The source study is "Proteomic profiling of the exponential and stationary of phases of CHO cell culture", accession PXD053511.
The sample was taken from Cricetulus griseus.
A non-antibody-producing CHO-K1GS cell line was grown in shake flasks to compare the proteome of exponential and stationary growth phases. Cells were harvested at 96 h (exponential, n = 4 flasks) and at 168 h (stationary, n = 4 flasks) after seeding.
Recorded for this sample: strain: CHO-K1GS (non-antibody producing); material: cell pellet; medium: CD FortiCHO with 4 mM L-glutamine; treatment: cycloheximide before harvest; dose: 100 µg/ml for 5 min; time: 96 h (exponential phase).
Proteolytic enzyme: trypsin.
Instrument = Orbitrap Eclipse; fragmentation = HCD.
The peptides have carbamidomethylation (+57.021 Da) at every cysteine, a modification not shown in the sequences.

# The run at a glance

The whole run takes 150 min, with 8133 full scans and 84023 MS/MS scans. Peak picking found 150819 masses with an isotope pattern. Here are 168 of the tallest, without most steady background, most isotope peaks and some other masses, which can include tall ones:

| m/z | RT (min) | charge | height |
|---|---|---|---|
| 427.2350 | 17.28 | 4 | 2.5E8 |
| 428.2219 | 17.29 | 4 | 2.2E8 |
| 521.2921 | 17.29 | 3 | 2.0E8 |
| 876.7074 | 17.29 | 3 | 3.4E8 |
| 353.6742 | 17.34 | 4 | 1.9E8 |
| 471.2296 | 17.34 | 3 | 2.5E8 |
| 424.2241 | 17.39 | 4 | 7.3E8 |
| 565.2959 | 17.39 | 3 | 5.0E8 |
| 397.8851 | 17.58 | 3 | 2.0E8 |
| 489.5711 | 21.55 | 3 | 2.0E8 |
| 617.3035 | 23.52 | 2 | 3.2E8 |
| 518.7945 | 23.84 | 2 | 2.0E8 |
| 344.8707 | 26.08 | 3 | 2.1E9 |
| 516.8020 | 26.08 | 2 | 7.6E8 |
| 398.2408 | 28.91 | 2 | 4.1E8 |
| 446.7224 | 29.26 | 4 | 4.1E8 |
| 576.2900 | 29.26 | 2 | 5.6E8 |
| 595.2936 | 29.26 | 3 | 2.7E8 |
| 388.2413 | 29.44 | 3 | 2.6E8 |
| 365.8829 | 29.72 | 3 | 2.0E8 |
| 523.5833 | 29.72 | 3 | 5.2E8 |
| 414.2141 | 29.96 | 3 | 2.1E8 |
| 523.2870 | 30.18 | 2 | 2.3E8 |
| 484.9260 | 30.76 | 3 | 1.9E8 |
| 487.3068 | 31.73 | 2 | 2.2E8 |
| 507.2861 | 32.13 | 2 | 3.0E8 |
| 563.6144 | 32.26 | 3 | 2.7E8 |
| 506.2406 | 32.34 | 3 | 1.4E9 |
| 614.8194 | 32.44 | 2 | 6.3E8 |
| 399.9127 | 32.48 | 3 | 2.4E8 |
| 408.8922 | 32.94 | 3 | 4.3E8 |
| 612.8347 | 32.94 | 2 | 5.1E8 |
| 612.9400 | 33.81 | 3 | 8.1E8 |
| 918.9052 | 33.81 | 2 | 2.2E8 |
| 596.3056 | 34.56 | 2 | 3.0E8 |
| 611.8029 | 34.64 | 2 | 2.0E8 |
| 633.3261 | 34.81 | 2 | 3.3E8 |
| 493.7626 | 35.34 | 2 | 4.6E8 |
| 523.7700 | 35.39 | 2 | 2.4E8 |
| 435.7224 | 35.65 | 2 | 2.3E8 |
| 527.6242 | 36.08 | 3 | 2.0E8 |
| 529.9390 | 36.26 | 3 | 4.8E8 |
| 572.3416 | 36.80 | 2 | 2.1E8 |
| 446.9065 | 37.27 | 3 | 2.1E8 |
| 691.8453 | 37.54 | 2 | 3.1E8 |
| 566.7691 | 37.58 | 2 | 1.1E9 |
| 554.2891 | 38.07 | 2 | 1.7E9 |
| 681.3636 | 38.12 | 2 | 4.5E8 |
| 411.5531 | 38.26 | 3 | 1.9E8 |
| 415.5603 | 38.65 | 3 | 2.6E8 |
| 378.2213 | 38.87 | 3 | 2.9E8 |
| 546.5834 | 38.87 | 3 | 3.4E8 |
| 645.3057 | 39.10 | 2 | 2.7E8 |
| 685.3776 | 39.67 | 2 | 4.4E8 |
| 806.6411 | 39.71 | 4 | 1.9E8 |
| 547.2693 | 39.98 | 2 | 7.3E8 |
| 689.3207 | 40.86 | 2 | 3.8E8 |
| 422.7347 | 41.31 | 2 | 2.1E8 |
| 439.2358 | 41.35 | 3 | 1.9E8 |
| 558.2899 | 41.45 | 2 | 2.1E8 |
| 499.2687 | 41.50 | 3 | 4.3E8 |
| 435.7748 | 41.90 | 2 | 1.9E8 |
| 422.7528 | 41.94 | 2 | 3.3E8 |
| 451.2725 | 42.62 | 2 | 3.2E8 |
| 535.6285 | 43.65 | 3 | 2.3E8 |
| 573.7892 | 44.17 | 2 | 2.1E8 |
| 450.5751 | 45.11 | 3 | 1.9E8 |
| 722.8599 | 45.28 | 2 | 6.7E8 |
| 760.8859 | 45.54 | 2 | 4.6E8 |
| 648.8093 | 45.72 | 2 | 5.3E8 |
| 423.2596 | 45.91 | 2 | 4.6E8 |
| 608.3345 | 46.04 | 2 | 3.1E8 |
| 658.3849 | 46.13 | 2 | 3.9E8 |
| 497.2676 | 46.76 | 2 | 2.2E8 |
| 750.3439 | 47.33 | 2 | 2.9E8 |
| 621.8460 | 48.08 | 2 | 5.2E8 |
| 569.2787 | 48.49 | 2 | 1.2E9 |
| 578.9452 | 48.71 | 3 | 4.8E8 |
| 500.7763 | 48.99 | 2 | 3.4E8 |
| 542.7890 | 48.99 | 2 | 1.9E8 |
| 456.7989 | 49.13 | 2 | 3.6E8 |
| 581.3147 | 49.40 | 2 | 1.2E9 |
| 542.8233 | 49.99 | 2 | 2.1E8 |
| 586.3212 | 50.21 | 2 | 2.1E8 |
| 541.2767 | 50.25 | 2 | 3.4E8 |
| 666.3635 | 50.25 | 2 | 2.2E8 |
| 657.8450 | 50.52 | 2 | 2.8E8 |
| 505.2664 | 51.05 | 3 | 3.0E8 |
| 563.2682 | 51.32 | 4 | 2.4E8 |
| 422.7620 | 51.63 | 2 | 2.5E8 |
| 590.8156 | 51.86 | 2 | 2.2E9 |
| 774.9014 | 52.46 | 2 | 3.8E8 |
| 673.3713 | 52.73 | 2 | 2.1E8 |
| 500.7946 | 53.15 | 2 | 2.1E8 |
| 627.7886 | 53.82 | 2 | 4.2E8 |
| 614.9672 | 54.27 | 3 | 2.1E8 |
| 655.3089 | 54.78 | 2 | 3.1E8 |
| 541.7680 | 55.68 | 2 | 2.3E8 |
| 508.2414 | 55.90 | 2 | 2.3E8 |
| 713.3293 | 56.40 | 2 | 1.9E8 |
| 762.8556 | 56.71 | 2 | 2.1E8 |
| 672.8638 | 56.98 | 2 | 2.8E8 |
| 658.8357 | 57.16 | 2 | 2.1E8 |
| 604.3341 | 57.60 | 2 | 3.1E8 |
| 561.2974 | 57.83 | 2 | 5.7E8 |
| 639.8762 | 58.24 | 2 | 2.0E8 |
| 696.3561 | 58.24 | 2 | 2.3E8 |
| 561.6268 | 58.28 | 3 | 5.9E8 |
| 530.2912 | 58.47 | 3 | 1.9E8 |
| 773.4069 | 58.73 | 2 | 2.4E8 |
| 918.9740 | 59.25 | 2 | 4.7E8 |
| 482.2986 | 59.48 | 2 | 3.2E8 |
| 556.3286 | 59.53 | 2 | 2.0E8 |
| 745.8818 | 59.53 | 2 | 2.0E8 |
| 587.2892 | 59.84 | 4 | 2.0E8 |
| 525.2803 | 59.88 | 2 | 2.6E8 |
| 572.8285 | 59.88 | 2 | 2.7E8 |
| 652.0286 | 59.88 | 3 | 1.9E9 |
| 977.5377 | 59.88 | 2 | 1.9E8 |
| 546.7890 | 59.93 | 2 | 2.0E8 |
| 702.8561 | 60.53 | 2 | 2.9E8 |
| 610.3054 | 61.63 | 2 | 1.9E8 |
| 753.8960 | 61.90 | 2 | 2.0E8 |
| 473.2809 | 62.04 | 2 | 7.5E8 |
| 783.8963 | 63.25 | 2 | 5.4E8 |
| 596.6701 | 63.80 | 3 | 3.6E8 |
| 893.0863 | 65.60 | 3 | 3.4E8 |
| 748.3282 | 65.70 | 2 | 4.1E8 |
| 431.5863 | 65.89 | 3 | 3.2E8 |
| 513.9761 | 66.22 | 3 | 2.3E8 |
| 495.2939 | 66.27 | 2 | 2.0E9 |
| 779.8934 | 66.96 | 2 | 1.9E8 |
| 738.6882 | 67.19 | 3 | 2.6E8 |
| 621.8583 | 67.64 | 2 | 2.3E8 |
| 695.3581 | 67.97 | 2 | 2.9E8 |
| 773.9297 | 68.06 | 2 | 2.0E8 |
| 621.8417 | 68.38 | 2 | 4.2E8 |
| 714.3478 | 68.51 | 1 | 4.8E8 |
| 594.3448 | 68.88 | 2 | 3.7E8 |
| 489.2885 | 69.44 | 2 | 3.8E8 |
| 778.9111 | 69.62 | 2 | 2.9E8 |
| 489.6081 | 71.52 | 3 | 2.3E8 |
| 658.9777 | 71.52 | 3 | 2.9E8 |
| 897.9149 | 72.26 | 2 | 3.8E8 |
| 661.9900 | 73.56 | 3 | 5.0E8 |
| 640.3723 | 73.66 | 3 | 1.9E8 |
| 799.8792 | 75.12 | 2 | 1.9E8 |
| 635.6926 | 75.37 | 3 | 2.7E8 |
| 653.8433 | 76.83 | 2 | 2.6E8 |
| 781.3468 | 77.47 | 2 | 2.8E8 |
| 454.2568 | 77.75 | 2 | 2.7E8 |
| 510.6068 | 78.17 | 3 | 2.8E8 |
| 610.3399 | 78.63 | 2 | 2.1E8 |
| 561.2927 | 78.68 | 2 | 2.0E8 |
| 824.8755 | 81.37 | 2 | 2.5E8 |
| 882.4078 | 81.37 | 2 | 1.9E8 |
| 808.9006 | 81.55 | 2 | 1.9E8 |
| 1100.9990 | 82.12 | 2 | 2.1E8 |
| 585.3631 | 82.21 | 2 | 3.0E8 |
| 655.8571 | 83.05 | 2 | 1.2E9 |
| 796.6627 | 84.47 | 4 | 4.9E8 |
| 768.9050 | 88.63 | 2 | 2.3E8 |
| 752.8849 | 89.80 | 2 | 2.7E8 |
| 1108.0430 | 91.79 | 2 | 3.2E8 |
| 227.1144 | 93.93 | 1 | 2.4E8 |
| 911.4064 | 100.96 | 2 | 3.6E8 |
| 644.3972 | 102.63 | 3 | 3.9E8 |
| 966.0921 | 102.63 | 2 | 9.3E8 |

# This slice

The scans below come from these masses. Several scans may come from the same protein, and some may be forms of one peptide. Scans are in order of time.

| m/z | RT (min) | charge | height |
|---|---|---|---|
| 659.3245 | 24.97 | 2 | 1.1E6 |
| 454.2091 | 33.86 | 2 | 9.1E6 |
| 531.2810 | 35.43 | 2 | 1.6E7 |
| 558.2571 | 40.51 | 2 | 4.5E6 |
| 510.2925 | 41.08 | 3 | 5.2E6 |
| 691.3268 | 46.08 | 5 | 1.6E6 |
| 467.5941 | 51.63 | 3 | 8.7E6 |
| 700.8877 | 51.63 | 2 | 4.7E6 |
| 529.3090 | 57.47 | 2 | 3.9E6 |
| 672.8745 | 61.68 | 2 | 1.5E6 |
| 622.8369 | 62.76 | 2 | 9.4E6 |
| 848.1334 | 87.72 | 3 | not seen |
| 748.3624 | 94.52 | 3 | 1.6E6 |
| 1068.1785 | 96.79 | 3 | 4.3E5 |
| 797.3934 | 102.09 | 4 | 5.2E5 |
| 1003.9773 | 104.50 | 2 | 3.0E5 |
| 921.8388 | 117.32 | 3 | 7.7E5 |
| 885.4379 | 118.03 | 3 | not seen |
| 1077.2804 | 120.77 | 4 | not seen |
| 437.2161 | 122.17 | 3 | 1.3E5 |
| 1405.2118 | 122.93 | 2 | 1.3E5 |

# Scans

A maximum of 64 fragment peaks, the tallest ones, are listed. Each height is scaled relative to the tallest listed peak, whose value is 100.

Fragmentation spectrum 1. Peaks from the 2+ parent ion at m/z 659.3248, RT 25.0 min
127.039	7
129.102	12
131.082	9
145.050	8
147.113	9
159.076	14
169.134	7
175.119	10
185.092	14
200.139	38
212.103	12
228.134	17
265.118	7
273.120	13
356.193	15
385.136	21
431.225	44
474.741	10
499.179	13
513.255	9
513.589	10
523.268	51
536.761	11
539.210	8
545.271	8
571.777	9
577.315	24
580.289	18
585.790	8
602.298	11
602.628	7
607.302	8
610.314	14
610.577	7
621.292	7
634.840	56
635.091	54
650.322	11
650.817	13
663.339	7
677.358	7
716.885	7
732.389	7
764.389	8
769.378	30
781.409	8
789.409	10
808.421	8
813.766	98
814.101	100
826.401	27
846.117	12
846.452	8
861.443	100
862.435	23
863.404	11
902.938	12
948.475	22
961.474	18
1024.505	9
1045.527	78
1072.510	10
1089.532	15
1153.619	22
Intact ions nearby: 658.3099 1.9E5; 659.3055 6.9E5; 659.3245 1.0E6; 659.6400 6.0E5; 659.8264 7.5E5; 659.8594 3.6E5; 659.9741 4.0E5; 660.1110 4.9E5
Fragment ions: 131.082 a2, 159.076 b2, 175.119 y1, 273.120 b3, 431.225 y9²⁺, 474.741 y10²⁺, 523.268 y11²⁺, 571.777 y12-NH3²⁺, 580.289 y12²⁺, 650.322 parent-H2O²⁺, 677.358 y7, 764.389 y8, 861.443 y9, 948.475 y10, 1045.527 y11
Suggested sequence: SANPSPSSSALGSR (prob. 0.99)
Protein: Protein associated with ABC transporters (H671_3g8683, A0A061IBC4)

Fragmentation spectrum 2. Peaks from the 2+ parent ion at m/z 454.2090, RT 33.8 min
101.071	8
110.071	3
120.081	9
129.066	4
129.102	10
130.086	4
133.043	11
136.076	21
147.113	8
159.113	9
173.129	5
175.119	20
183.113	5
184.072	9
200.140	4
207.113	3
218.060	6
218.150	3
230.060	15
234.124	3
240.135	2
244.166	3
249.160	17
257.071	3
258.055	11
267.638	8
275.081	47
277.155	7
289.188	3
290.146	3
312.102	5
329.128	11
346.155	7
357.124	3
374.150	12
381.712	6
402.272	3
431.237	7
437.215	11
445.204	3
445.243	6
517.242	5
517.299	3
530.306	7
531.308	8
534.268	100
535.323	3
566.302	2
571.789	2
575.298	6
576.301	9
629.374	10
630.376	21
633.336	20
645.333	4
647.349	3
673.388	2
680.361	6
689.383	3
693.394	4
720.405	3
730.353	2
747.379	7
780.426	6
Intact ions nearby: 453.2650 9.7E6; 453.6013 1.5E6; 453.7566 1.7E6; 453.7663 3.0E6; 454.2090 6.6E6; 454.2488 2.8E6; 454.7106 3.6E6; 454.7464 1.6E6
Fragment ions: 120.081 imm. F, 133.043 a1, 175.119 y1, 257.071 b2-H2O, 258.055 b2-NH3, 267.638 y4²⁺, 275.081 b2, 290.146 y2, 346.155 a3, 357.124 b3-NH3, 374.150 b3, 437.215 y3, 445.204 parent-H2O²⁺, 517.242 y4-NH3, 534.268 y4, 633.336 y5, 730.353 y6-NH3, 747.379 y6
Suggested sequence: CNVPFDR (prob. 0.99)
Protein: SRA stem-loop-interacting RNA-binding protein, mitochondrial isoform X1 (Slirp, A0A9J7JPW5)
Probable second peptide in the scan: QVYDIAAK, charge 2, m/z 454.25; its peaks: 147.113 y1, 218.150 y2, 289.188 y3, 402.272 y4, 517.299 y5, 680.361 y6

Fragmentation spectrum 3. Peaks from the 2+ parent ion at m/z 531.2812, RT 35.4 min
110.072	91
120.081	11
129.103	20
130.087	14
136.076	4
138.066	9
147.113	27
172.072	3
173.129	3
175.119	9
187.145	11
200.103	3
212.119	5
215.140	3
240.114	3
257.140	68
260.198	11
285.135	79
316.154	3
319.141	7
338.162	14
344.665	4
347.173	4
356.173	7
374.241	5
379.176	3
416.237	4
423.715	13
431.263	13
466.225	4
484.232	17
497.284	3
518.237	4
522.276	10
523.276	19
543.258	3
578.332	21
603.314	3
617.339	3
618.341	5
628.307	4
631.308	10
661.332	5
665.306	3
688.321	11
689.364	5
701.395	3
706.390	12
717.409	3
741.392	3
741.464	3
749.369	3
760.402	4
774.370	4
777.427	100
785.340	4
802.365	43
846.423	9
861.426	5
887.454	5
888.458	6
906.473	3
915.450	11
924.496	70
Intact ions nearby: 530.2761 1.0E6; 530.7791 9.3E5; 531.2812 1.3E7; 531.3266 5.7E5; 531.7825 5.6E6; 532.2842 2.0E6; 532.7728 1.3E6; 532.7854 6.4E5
Fragment ions: 110.072 imm. H, 120.081 imm. F, 129.103 y1-H2O, 130.087 y1-NH3, 147.113 y1, 172.072 internal GN, 200.103 internal AQ, 257.140 a2, 260.198 y2, 285.135 b2, 316.154 b5²⁺, 319.141 internal FGN, 338.162 b3-H2O, 344.665 b6²⁺, 347.173 internal FAQ, 356.173 b3, 374.241 y3, 431.263 y4, 466.225 b4-H2O, 484.232 b4, 522.276 parent-H2O²⁺, 578.332 y5, 688.321 b6, 689.364 y6-NH3, 706.390 y6, 760.402 y7-NH3, 774.370 a7, 777.427 y7, 785.340 b7-NH3, 802.365 b7, 887.454 a8, 888.458 a8 13C, 915.450 b8, 924.496 y8
Suggested sequence: HFAQFGNIK (prob. 0.99)
Protein: SRA stem-loop-interacting RNA-binding protein, mitochondrial isoform X1 (Slirp, A0A9J7JPW5)

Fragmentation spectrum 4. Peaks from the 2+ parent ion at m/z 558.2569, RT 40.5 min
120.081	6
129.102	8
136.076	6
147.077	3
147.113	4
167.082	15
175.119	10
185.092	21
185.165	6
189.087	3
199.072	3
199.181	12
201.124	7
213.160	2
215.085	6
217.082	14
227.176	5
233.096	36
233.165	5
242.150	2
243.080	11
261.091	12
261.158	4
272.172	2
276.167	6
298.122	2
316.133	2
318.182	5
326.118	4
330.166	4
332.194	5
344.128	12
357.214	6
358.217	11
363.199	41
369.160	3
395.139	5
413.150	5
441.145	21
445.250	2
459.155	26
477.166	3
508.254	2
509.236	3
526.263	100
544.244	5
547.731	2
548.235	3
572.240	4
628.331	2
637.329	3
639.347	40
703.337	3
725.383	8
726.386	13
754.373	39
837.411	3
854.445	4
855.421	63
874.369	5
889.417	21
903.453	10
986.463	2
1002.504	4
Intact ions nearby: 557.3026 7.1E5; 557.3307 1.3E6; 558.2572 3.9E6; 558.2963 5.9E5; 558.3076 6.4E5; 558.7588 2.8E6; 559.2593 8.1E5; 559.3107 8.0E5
Fragment ions: 136.076 imm. Y, 175.119 y1, 189.087 internal ST, 199.072 internal TD-H2O, 217.082 internal TD, 233.096 a2, 243.080 b2-H2O, 261.091 b2, 276.167 y2, 330.166 internal TDI, 344.128 b3-H2O, 363.199 y3, 459.155 b4-H2O, 477.166 b4, 508.254 y4-H2O, 509.236 y4-NH3, 526.263 y4, 572.240 b5-H2O, 639.347 y5, 754.373 y6, 837.411 y7-H2O, 855.421 y7, 986.463 y8
Suggested sequence: EMTDIYSTR (prob. 0.99)
Protein: 26S proteasome non-ATPase regulatory subunit 3 (LOC100759692, A0A9J7G9V4)

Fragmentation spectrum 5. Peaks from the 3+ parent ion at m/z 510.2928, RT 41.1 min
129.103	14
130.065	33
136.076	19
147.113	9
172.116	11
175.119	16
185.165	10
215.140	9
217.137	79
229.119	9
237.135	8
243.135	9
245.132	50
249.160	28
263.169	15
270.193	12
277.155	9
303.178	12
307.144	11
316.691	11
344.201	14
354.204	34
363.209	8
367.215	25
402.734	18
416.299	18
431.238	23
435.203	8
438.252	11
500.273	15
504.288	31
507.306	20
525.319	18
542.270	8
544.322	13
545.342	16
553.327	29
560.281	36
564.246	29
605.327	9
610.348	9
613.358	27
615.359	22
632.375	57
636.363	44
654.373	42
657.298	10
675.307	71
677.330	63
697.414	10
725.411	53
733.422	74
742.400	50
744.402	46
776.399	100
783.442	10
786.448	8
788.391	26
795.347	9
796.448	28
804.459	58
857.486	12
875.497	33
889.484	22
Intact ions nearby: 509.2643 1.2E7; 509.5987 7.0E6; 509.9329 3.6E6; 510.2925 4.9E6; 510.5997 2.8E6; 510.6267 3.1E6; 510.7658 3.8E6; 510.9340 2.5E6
Fragment ions: 129.103 y1-H2O, 147.113 y1, 175.119 b3-H2O²⁺, 215.140 internal EL-CO, 243.135 internal EL, 270.193 b2, 316.691 y5²⁺, 354.204 b6-H2O²⁺, 363.209 b6²⁺, 367.215 y6²⁺, 402.734 y7²⁺, 416.299 y3, 438.252 y8²⁺, 504.288 parent-H2O³⁺, 545.342 y4, 553.327 b4, 632.375 y5, 636.363 b5-H2O, 654.373 b5, 697.414 a6, 725.411 b6, 733.422 y6, 786.448 y7-H2O, 796.448 b7, 804.459 y7, 857.486 y8-H2O, 875.497 y8
Suggested sequence: RIPWTAATSELRK (prob. 0.99)
Protein: SRA stem-loop-interacting RNA-binding protein, mitochondrial isoform X1 (Slirp, A0A9J7JPW5)

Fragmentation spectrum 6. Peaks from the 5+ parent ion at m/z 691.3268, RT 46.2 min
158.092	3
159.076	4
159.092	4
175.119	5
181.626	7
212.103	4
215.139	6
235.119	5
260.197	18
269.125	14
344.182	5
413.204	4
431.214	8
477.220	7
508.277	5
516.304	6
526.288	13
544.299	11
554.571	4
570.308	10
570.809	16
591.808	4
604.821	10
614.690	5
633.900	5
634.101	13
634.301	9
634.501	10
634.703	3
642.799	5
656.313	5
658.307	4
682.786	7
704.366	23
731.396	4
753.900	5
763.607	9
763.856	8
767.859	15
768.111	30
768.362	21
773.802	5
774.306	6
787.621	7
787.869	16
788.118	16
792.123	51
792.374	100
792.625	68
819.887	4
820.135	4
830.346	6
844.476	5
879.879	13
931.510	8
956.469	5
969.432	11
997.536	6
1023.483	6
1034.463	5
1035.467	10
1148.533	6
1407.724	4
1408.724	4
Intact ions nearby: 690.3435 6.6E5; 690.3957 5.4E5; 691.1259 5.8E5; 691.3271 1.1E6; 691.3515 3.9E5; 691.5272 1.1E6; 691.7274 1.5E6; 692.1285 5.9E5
Fragment ions: 159.076 b2, 260.197 y2, 269.125 b3-H2O, 591.808 y10²⁺, 633.900 y28⁵⁺, 634.101 y28⁵⁺ 13C, 634.301 y28⁵⁺ 13C2, 634.501 y28⁵⁺ 13C3, 704.366 y12²⁺, 731.396 y6, 753.900 y13²⁺, 844.476 y7, 931.510 y8, 1023.483 y27³⁺, 1407.724 y12, 1408.724 y12 13C
Suggested sequence: GTQPPGEGNTTNHDECHLVPQNHSLLENDLK isolated at M+1 (prob. 0.90)
Protein: Protein associated with ABC transporters (H671_3g8683, A0A061IBC4)

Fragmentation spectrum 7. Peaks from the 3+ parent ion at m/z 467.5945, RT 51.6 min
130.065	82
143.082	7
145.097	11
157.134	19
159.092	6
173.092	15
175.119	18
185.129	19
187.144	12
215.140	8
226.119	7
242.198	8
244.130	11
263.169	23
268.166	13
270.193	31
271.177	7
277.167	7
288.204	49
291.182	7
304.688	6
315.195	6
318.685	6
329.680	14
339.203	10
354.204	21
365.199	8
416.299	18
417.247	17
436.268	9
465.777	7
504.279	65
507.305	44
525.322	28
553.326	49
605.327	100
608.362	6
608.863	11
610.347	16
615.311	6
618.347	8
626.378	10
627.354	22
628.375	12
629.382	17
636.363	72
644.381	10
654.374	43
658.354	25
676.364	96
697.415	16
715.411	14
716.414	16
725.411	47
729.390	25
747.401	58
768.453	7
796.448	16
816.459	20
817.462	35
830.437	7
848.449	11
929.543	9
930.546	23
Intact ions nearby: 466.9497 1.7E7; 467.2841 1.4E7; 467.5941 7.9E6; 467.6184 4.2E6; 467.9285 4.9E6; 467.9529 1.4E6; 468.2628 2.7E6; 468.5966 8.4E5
Against scan 5, this peptide measures about 128.09 Da lighter. Shared peaks include that scan's b2, b4, b5, b6 and b7. Shifted by that mass: scan 5's y3 to 288.204 (y2 here), y4 to 417.247 (y3 here), y5 to 504.279 (y4 here), y6 to 605.327 (y5 here), y7 to 676.364 (y6 here).
Fragment ions: 143.082 internal AA, 145.097 internal TA-CO, 159.092 imm. W, 173.092 internal TA, 175.119 y1, 242.198 a2, 244.130 y4-NH3²⁺, 270.193 b2, 271.177 y2-NH3, 277.167 b4²⁺, 288.204 y2, 318.685 b5-H2O²⁺, 329.680 y6-H2O²⁺, 354.204 b6-H2O²⁺, 365.199 y7-H2O²⁺, 417.247 y3, 504.279 y4, 553.326 b4, 605.327 y5, 626.378 a5, 636.363 b5-H2O, 654.374 b5, 658.354 y6-H2O, 676.364 y6, 697.415 a6, 725.411 b6, 729.390 y7-H2O, 747.401 y7, 768.453 a7, 796.448 b7, 830.437 y8-H2O, 848.449 y8
Suggested sequence: RIPWTAATSELR (prob. 0.99)
Protein: SRA stem-loop-interacting RNA-binding protein, mitochondrial isoform X1 (Slirp, A0A9J7JPW5)
Probable second peptide in the scan: IAATILTSPDLRK, charge 3, m/z 466.95; its peaks: 185.129 b2, 416.299 y3, 628.375 y5, 715.411 y6, 816.459 y7, 929.543 y8

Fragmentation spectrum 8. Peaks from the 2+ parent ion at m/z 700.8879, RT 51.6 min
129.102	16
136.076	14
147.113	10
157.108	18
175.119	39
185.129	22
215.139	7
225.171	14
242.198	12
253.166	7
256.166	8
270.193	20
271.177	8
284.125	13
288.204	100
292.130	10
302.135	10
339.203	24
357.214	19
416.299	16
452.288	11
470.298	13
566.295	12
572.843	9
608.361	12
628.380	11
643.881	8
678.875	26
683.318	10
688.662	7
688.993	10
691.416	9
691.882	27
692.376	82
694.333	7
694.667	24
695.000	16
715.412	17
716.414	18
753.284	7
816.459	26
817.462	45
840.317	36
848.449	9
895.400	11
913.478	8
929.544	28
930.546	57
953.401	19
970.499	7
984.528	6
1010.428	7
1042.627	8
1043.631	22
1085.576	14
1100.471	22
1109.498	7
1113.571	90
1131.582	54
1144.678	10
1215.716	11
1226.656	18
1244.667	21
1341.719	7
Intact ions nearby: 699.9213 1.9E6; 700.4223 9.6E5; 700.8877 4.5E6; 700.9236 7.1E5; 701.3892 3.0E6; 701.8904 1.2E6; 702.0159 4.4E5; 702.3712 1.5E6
The same neutral mass as scan 7, at another charge and at about the same time. Recurring here: that scan's b2, y1, y2 and y8.
Fragment ions: 157.108 y1-H2O, 175.119 y1, 242.198 a2, 253.166 b2-NH3, 270.193 b2, 271.177 y2-NH3, 288.204 y2, 566.295 y10²⁺, 691.882 parent-H2O²⁺, 692.376 parent-NH3²⁺, 848.449 y8, 984.528 b9, 1085.576 a10, 1113.571 b10, 1131.582 y10, 1226.656 b11, 1244.667 y11
Suggested sequence: RIPWTAATSELR (prob. 0.99)
Protein: SRA stem-loop-interacting RNA-binding protein, mitochondrial isoform X1 (Slirp, A0A9J7JPW5)
Probable second peptide in the scan: IAATILTSPDLRK, charge 2, m/z 699.92; its peaks: 147.113 y1, 185.129 b2, 256.166 b3, 357.214 b4, 416.299 y3, 470.298 b5, 628.380 y5, 715.412 y6, 816.459 y7, 929.544 y8, 1042.627 y9

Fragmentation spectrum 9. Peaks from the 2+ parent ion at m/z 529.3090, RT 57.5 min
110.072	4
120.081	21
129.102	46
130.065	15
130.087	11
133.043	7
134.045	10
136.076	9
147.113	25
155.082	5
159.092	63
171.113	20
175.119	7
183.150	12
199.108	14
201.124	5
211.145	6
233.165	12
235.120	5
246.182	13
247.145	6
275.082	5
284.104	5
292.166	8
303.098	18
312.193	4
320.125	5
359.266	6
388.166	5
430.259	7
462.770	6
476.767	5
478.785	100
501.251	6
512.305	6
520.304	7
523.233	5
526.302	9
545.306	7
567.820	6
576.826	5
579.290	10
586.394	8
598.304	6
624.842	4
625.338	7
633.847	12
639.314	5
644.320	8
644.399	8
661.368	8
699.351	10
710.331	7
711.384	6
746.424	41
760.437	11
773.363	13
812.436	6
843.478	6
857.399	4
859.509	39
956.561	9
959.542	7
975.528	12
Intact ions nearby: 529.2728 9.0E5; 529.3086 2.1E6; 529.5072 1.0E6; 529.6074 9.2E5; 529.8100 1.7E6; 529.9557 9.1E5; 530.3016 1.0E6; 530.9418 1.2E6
Fragment ions: 129.102 y1-H2O, 130.087 y1-NH3, 133.043 imm. C(cam), 147.113 y1, 171.113 a2, 183.150 internal PL-CO, 199.108 b2, 211.145 internal PL, 246.182 y2, 275.082 internal CN, 312.193 b3, 359.266 y3, 388.166 internal LCN, 430.259 y7²⁺, 478.785 y8²⁺, 501.251 internal LCNI, 520.304 parent-H2O²⁺, 586.394 y5, 598.304 internal PLCNI, 699.351 b6, 711.384 internal PLCNIL, 746.424 y6, 812.436 b7, 859.509 y7, 956.561 y8
Suggested sequence: TPLCNILVK (prob. 0.99)
Protein: Dpy-19 like C-mannosyltransferase 1 (Dpy19l1, A0A8C2LKB4)

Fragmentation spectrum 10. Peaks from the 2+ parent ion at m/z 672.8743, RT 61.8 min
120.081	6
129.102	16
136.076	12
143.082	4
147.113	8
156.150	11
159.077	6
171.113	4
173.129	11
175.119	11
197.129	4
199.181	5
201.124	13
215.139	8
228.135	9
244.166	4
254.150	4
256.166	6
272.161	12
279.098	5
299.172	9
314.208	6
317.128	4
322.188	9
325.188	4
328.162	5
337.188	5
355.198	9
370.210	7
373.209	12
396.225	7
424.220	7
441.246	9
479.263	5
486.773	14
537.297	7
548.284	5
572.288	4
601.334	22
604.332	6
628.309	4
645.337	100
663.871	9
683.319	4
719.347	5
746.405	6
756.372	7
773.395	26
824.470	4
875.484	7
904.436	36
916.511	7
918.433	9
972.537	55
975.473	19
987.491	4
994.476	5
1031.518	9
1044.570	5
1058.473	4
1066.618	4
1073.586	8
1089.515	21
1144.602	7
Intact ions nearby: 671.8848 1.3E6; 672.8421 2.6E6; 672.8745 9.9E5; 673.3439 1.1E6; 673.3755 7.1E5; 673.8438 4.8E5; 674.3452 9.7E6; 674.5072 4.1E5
Fragment ions: 129.102 y1-H2O, 147.113 y1, 159.077 b2, 244.166 a3, 254.150 b3-H2O, 272.161 b3, 355.198 b4-H2O, 373.209 b4, 486.773 y9²⁺, 537.297 y10²⁺, 604.332 y5, 663.871 parent-H2O²⁺, 875.484 y8, 972.537 y9, 1073.586 y10
Suggested sequence: TGLTPSAITENLK (prob. 0.99)
Protein: Protein associated with ABC transporters (H671_3g8683, A0A061IBC4)

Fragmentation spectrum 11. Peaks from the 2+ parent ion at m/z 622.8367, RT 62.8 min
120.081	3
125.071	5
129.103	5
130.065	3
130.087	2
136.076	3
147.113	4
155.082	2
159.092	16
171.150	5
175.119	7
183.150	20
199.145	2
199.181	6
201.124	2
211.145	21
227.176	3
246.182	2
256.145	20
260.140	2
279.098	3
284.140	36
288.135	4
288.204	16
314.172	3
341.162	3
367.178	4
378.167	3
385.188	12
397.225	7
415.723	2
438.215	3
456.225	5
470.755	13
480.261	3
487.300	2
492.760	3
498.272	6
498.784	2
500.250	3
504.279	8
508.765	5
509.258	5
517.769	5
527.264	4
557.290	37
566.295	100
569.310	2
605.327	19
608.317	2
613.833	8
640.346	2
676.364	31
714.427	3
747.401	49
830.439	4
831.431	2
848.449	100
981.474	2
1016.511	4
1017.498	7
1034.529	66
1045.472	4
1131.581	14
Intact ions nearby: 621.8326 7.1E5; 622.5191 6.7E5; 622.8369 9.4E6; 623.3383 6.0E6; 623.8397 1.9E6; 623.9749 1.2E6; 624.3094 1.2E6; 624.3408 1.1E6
Compared with scan 8, this peptide measures about 156.10 Da lighter. Shared peaks include scan 8's y1, y2, y8, y10 and y10²⁺.
Fragment ions: 159.092 imm. W, 175.119 y1, 183.150 a2, 211.145 b2, 256.145 internal PW-CO, 260.140 internal WT-CO, 284.140 internal PW, 288.135 internal WT, 288.204 y2, 367.178 internal PWT-H2O, 385.188 internal PWT, 397.225 b3, 415.723 y8-H2O²⁺, 456.225 internal PWTA, 480.261 b4-H2O, 498.272 b4, 504.279 y4, 508.765 y9-H2O²⁺, 509.258 y9-NH3²⁺, 517.769 y9²⁺, 527.264 internal PWTAA, 557.290 y10-H2O²⁺, 566.295 y10²⁺, 569.310 b5, 605.327 y5, 613.833 parent-H2O²⁺, 640.346 b6, 676.364 y6, 747.401 y7, 830.439 y8-H2O, 848.449 y8, 1016.511 y9-H2O, 1017.498 y9-NH3, 1034.529 y9, 1131.581 y10
Suggested sequence: IPWTAATSELR (prob. 0.99)
Protein: SRA stem-loop-interacting RNA-binding protein, mitochondrial isoform X1 (Slirp, A0A9J7JPW5)

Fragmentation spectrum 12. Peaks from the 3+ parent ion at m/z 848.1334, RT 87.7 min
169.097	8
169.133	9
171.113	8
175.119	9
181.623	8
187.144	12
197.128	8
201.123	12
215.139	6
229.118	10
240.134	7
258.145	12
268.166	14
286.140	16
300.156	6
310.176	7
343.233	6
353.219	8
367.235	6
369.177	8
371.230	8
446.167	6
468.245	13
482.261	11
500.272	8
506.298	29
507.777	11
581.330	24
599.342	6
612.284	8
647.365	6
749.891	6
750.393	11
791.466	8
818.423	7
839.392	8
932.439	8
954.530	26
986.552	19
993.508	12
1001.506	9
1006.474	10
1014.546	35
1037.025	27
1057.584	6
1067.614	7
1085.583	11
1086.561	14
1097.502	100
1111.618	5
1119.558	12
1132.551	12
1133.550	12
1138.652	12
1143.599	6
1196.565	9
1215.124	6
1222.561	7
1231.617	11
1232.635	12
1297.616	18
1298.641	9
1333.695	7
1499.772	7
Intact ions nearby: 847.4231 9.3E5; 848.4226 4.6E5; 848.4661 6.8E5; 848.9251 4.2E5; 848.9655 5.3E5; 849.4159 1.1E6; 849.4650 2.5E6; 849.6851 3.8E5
Fragment ions: nothing assigned
Suggested sequence: no confident match

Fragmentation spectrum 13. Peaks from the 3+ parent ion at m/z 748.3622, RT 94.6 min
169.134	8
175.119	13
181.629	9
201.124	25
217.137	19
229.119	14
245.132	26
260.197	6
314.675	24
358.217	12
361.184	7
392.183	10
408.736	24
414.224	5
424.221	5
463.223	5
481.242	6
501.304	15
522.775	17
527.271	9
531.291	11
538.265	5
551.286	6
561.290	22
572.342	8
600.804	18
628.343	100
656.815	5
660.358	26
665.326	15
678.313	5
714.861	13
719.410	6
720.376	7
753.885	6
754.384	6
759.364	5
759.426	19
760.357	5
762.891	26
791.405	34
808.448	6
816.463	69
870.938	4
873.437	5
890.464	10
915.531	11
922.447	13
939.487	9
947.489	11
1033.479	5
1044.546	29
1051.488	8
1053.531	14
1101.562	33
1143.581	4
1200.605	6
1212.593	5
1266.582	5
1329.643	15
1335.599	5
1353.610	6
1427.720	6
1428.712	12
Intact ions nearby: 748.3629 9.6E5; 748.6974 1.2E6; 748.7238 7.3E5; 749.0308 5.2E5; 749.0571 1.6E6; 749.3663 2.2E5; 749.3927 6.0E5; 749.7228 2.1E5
Fragment ions: 175.119 y1, 754.384 b13-H2O²⁺, 759.364 b6-H2O, 760.357 b6-NH3, 873.437 b7-NH3, 890.464 b7, 1266.582 y12, 1335.599 y13-H2O, 1353.610 y13
Suggested sequence: [Acetyl]-HDLLQQLSCAAFVPNMGSGR (prob. 0.25)
Protein: Otogelin (I79_022147, G3IEK0), if the peptide is right
Probable second peptide in the scan: IMLFTGGPPTQGPGMVVGDELK, charge 3, m/z 748.72; its peaks: 245.132 b2, 260.197 y2, 358.217 b3, 561.290 y5, 660.358 y6, 720.376 b7, 759.426 y7, 947.489 y9, 1044.546 y10, 1101.562 y11, 1143.581 b11, 1200.605 b12, 1427.720 y14

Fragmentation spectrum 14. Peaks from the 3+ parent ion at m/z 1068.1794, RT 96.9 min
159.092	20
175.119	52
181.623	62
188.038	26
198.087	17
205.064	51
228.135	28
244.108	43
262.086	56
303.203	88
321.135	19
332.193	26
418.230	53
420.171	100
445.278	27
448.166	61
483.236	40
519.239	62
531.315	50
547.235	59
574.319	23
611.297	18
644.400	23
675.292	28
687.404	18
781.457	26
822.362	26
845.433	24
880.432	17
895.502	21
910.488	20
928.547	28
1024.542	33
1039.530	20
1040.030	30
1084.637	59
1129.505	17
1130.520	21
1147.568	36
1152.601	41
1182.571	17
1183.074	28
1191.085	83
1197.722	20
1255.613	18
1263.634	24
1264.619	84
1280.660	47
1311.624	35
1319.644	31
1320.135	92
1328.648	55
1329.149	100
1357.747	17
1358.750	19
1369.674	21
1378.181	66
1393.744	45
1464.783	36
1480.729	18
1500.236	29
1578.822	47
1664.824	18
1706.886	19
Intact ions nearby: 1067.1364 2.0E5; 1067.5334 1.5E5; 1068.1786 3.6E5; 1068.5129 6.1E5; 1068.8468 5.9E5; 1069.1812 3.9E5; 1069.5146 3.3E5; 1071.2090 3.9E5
Fragment ions: 159.092 imm. W, 198.087 b3-CH4SO, 205.064 b2, 228.135 internal VQ, 244.108 internal GW, 262.086 b3, 303.203 y3, 418.230 y4, 420.171 a4, 448.166 b4, 483.236 b5-CH4SO, 519.239 a5, 531.315 y5, 547.235 b5, 611.297 b6-CH4SO, 644.400 y6, 675.292 b6, 781.457 y7, 822.362 b7, 845.433 y15-NH3²⁺, 895.502 y8, 910.488 y16²⁺, 1024.542 y9, 1039.530 y18²⁺, 1040.030 y18²⁺ 13C, 1147.568 y20²⁺, 1152.601 y10, 1182.571 y21-NH3²⁺, 1183.074 y21-NH3²⁺ 13C, 1191.085 y21²⁺, 1255.613 y22-H2O²⁺, 1263.634 y11-NH3, 1264.619 y22²⁺, 1280.660 y11, 1319.644 y23-H2O²⁺, 1320.135 y23-NH3²⁺, 1328.648 y23²⁺, 1329.149 y23²⁺ 13C, 1369.674 y24-NH3²⁺, 1378.181 y24²⁺, 1393.744 y12, 1464.783 y13, 1578.822 y14, 1706.886 y15
Suggested sequence: GM[Oxidation]GWVQFSSEEELQNALQQENHIIDGVK (prob. 0.99)
Protein: SRA stem-loop-interacting RNA-binding protein, mitochondrial isoform X1 (Slirp, A0A9J7JPW5)

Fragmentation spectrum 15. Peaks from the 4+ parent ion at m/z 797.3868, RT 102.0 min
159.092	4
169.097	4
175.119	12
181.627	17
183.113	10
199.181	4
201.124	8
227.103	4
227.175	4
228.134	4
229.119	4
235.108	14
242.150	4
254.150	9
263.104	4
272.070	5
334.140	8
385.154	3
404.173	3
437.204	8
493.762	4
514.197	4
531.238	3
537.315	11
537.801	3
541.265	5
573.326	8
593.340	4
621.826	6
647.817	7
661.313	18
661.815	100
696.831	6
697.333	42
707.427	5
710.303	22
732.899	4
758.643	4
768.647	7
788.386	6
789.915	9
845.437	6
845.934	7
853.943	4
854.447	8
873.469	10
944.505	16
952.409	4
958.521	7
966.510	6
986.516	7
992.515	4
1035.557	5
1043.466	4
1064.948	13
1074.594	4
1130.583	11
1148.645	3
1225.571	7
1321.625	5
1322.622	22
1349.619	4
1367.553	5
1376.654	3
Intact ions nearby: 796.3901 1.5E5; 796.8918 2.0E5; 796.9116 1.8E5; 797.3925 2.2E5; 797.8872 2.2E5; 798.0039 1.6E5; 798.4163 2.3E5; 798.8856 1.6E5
Fragment ions: 159.092 imm. W, 531.238 b5, 732.899 y13²⁺, 789.915 y14²⁺, 845.437 y15-NH3²⁺, 845.934 y15-NH3²⁺ 13C, 853.943 y15²⁺, 854.447 y15²⁺ 13C, 1367.553 b12
Suggested sequence: GMGWVQFSSEEELQNALQQENHIIDGVK (prob. 0.60)
Protein: SRA stem-loop-interacting RNA-binding protein, mitochondrial isoform X1 (Slirp, A0A9J7JPW5), if the peptide is right
Probable second peptide in the scan: AFDMWAGDVNDLLK, charge 2, m/z 797.88; its peaks: 334.140 b3, 873.469 y8, 944.505 y9, 1130.583 y10, 1376.654 y12

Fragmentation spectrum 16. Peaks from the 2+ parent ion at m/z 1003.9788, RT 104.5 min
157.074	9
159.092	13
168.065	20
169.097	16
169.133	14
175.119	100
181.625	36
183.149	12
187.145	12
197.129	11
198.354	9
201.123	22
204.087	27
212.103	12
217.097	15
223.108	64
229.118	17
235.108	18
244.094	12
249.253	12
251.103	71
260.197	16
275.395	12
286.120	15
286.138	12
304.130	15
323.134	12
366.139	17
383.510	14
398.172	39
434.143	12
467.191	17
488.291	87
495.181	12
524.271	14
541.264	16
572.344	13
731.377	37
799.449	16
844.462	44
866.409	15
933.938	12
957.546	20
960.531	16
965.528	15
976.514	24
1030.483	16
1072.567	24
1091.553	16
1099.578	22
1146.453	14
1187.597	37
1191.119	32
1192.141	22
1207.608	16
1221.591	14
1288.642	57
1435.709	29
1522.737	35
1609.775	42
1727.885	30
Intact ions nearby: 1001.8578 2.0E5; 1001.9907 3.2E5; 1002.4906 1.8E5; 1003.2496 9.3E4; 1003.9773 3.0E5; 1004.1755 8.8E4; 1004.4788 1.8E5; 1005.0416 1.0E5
Fragment ions: nothing assigned
Suggested sequence: unidentified

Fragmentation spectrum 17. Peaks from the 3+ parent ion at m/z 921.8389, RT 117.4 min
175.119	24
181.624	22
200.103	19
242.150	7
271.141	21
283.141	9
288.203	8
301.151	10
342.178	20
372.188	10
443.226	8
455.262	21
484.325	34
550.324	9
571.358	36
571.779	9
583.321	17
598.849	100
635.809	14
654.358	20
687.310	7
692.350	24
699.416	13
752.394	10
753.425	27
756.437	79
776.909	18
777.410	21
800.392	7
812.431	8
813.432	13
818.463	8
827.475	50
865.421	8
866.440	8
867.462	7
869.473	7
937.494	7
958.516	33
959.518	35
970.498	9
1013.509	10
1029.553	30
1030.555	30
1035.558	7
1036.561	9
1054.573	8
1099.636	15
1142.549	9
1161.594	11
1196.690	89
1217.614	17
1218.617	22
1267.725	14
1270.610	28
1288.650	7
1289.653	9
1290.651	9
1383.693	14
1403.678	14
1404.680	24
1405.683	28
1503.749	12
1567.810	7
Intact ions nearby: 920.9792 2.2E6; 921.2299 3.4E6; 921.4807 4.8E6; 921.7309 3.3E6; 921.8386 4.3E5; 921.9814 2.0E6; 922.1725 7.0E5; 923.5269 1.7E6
Fragment ions: 242.150 internal ALG, 283.141 internal GPGA, 550.324 y11²⁺, 598.849 y12²⁺, 752.394 b8, 818.463 y8, 866.440 b9, 1013.509 b10, 1099.636 y11, 1142.549 b11, 1196.690 y12, 1267.725 y13, 1270.610 b12, 1383.693 b13, 1567.810 b15
Suggested sequence: IGPGAQDLNFEQLLAPPALGSDLVSLK (prob. 0.90)
Protein: Protein associated with ABC transporters (H671_3g8683, A0A061IBC4)
Probable second peptide in the scan: AQAALQAVNSVQSGNLALAASAAAVDAGMAMAGQSPVLR, charge 4, m/z 920.98; its peaks: 175.119 y1, 200.103 b2, 271.141 b3, 288.203 y2, 342.178 b4, 455.262 b5, 484.325 y4, 571.358 y5, 583.321 b6, 654.358 b7, 699.416 y6, 753.425 b8, 756.437 y7, 827.475 y8, 958.516 y9, 1029.553 y10, 1217.614 y12, 1288.650 y13, 1403.678 y14

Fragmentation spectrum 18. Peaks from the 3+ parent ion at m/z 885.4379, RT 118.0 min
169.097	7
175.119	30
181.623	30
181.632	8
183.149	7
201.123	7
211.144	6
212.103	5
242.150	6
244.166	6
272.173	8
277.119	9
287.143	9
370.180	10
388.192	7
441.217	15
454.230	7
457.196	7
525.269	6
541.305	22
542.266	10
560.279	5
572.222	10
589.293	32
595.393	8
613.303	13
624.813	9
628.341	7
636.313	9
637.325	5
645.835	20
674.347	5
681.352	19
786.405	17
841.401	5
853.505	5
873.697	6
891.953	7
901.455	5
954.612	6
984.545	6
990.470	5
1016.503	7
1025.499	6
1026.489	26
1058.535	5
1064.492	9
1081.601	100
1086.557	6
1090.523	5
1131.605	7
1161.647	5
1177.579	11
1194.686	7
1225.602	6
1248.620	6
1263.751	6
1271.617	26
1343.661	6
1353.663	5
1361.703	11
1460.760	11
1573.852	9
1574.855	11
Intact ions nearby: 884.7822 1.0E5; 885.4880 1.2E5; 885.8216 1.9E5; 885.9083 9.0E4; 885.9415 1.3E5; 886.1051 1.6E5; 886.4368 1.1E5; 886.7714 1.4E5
Fragment ions: 175.119 y1, 242.150 internal AAV, 287.143 b2, 370.180 b3-H2O, 388.192 b3, 441.217 b4-H2O, 454.230 internal PAAVD, 525.269 internal PAAVDA, 542.266 b5-H2O, 560.279 b5, 613.303 b6-H2O, 636.313 y11²⁺, 786.405 y6, 1016.503 y8, 1271.617 y11
Suggested sequence: [Acetyl]-MLTATAEVPAAVDAPASTEPAWAWR (prob. 0.90)
Protein: Required for excision 1-B domain containing (Rex1bd, G3H492)

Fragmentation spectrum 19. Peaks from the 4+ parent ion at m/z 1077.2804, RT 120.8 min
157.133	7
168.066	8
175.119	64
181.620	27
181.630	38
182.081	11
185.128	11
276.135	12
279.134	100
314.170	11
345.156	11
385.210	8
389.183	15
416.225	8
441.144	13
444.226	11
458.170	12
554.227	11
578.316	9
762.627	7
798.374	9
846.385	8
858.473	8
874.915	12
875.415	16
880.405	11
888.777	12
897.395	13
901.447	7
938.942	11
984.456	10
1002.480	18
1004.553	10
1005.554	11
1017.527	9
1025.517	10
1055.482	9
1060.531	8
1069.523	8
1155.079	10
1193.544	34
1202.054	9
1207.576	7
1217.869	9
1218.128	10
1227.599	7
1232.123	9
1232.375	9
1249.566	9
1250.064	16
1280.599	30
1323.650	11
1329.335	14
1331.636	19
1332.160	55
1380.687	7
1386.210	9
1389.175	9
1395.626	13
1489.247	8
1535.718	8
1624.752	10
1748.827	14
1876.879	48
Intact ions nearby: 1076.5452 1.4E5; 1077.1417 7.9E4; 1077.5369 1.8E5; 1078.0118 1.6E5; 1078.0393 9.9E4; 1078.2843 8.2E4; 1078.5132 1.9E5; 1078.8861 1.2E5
Fragment ions: nothing assigned
Suggested sequence: no peptide assigned

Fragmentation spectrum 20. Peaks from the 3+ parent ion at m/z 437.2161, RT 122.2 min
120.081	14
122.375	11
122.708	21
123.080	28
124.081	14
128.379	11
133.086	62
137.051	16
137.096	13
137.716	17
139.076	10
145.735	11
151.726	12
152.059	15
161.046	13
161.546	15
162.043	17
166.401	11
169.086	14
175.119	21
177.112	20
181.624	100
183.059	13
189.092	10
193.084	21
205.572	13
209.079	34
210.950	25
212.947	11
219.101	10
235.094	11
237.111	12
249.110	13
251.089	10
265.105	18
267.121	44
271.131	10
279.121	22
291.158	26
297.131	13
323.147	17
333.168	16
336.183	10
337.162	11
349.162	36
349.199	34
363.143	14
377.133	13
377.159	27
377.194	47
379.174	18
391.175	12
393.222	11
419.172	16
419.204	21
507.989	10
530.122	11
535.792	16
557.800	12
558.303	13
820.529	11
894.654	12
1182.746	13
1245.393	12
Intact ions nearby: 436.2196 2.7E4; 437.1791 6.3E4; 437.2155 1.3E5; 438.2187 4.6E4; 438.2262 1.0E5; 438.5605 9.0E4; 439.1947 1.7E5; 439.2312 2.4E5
Fragment ions: nothing assigned
Suggested sequence: unidentified

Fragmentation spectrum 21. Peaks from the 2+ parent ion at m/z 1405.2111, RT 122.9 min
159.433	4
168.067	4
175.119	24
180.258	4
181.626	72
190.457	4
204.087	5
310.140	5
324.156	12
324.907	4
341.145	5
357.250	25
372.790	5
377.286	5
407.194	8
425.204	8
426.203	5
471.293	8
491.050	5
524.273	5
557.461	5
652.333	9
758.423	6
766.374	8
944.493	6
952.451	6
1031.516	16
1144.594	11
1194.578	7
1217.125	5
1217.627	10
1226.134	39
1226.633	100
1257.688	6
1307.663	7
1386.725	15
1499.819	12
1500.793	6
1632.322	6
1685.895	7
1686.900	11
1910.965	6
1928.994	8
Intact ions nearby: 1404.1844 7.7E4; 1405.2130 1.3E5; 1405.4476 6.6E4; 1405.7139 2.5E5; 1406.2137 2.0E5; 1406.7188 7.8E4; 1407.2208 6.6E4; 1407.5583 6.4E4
Fragment ions: 324.156 internal PPE, 341.145 b3-H2O, 357.250 y3, 425.204 internal PPET, 471.293 y4, 524.273 internal PPETV, 652.333 internal PPETVQ, 758.423 y6, 944.493 y8, 1031.516 y9, 1144.594 y10, 1217.125 y21-H2O²⁺, 1217.627 y21-NH3²⁺, 1226.134 y21²⁺, 1226.633 y21²⁺ 13C, 1257.688 y11, 1386.725 y12, 1499.819 y13, 1685.895 y14, 1686.900 y14 13C, 1910.965 y16-NH3
Suggested sequence: ETQPPETVQNWIELLSGETWNPLK (prob. 0.90)
Protein: Golgi phosphoprotein 3 (Golph3, A0A8C2LMU6)

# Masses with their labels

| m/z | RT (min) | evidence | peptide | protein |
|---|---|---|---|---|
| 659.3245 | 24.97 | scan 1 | SANPSPSSSALGSR | Protein associated with ABC transporters (A0A061IBC4) |
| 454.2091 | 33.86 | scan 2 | CNVPFDR | Slirp |
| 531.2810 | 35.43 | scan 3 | HFAQFGNIK | Slirp |
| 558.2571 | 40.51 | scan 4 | EMTDIYSTR | 26S proteasome non-ATPase regulatory subunit 3 (A0A9J7G9V4) |
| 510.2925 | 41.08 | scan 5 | RIPWTAATSELRK | Slirp |
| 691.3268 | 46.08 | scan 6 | GTQPPGEGNTTNHDECHLVPQNHSLLENDLK isolated at M+1 | Protein associated with ABC transporters (A0A061IBC4) |
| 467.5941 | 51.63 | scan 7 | RIPWTAATSELR | Slirp |
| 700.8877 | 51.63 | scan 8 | RIPWTAATSELR | Slirp |
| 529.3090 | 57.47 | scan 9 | TPLCNILVK | Dpy19l1 |
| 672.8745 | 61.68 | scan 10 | TGLTPSAITENLK | Protein associated with ABC transporters (A0A061IBC4) |
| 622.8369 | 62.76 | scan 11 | IPWTAATSELR | Slirp |
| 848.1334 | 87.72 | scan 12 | not assigned | - |
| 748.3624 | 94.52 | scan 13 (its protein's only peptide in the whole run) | [Acetyl]-HDLLQQLSCAAFVPNMGSGR (only a guess) | Otogelin (G3IEK0), if the peptide is right (rests on one peptide) |
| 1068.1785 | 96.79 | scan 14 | GM[Oxidation]GWVQFSSEEELQNALQQENHIIDGVK | Slirp |
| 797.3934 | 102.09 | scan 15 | GMGWVQFSSEEELQNALQQENHIIDGVK (uncertain) | Slirp, if the peptide is right |
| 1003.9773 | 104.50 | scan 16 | not assigned | - |
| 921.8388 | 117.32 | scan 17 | IGPGAQDLNFEQLLAPPALGSDLVSLK | Protein associated with ABC transporters (A0A061IBC4) |
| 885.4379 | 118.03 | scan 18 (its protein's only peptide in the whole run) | [Acetyl]-MLTATAEVPAAVDAPASTEPAWAWR | Rex1bd (rests on one peptide) |
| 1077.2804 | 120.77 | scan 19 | not assigned | - |
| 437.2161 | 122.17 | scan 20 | not assigned | - |
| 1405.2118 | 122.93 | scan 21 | ETQPPETVQNWIELLSGETWNPLK | Golph3 |

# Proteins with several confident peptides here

- Scans 1, 6, 10 and 17: 4 peptides of Protein associated with ABC transporters (H671_3g8683, A0A061IBC4). These scans cover residues 35-61, 169-182, 270-282 and 288-318 of its 454 residues.
- Scans 2, 3, 5, 7, 8, 11 and 14: 6 peptides of SRA stem-loop-interacting RNA-binding protein, mitochondrial isoform X1 (Slirp, A0A9J7JPW5). These scans cover residues 25-46, 48-54 and 61-88 of its 117 residues. Scan 15 may belong here too.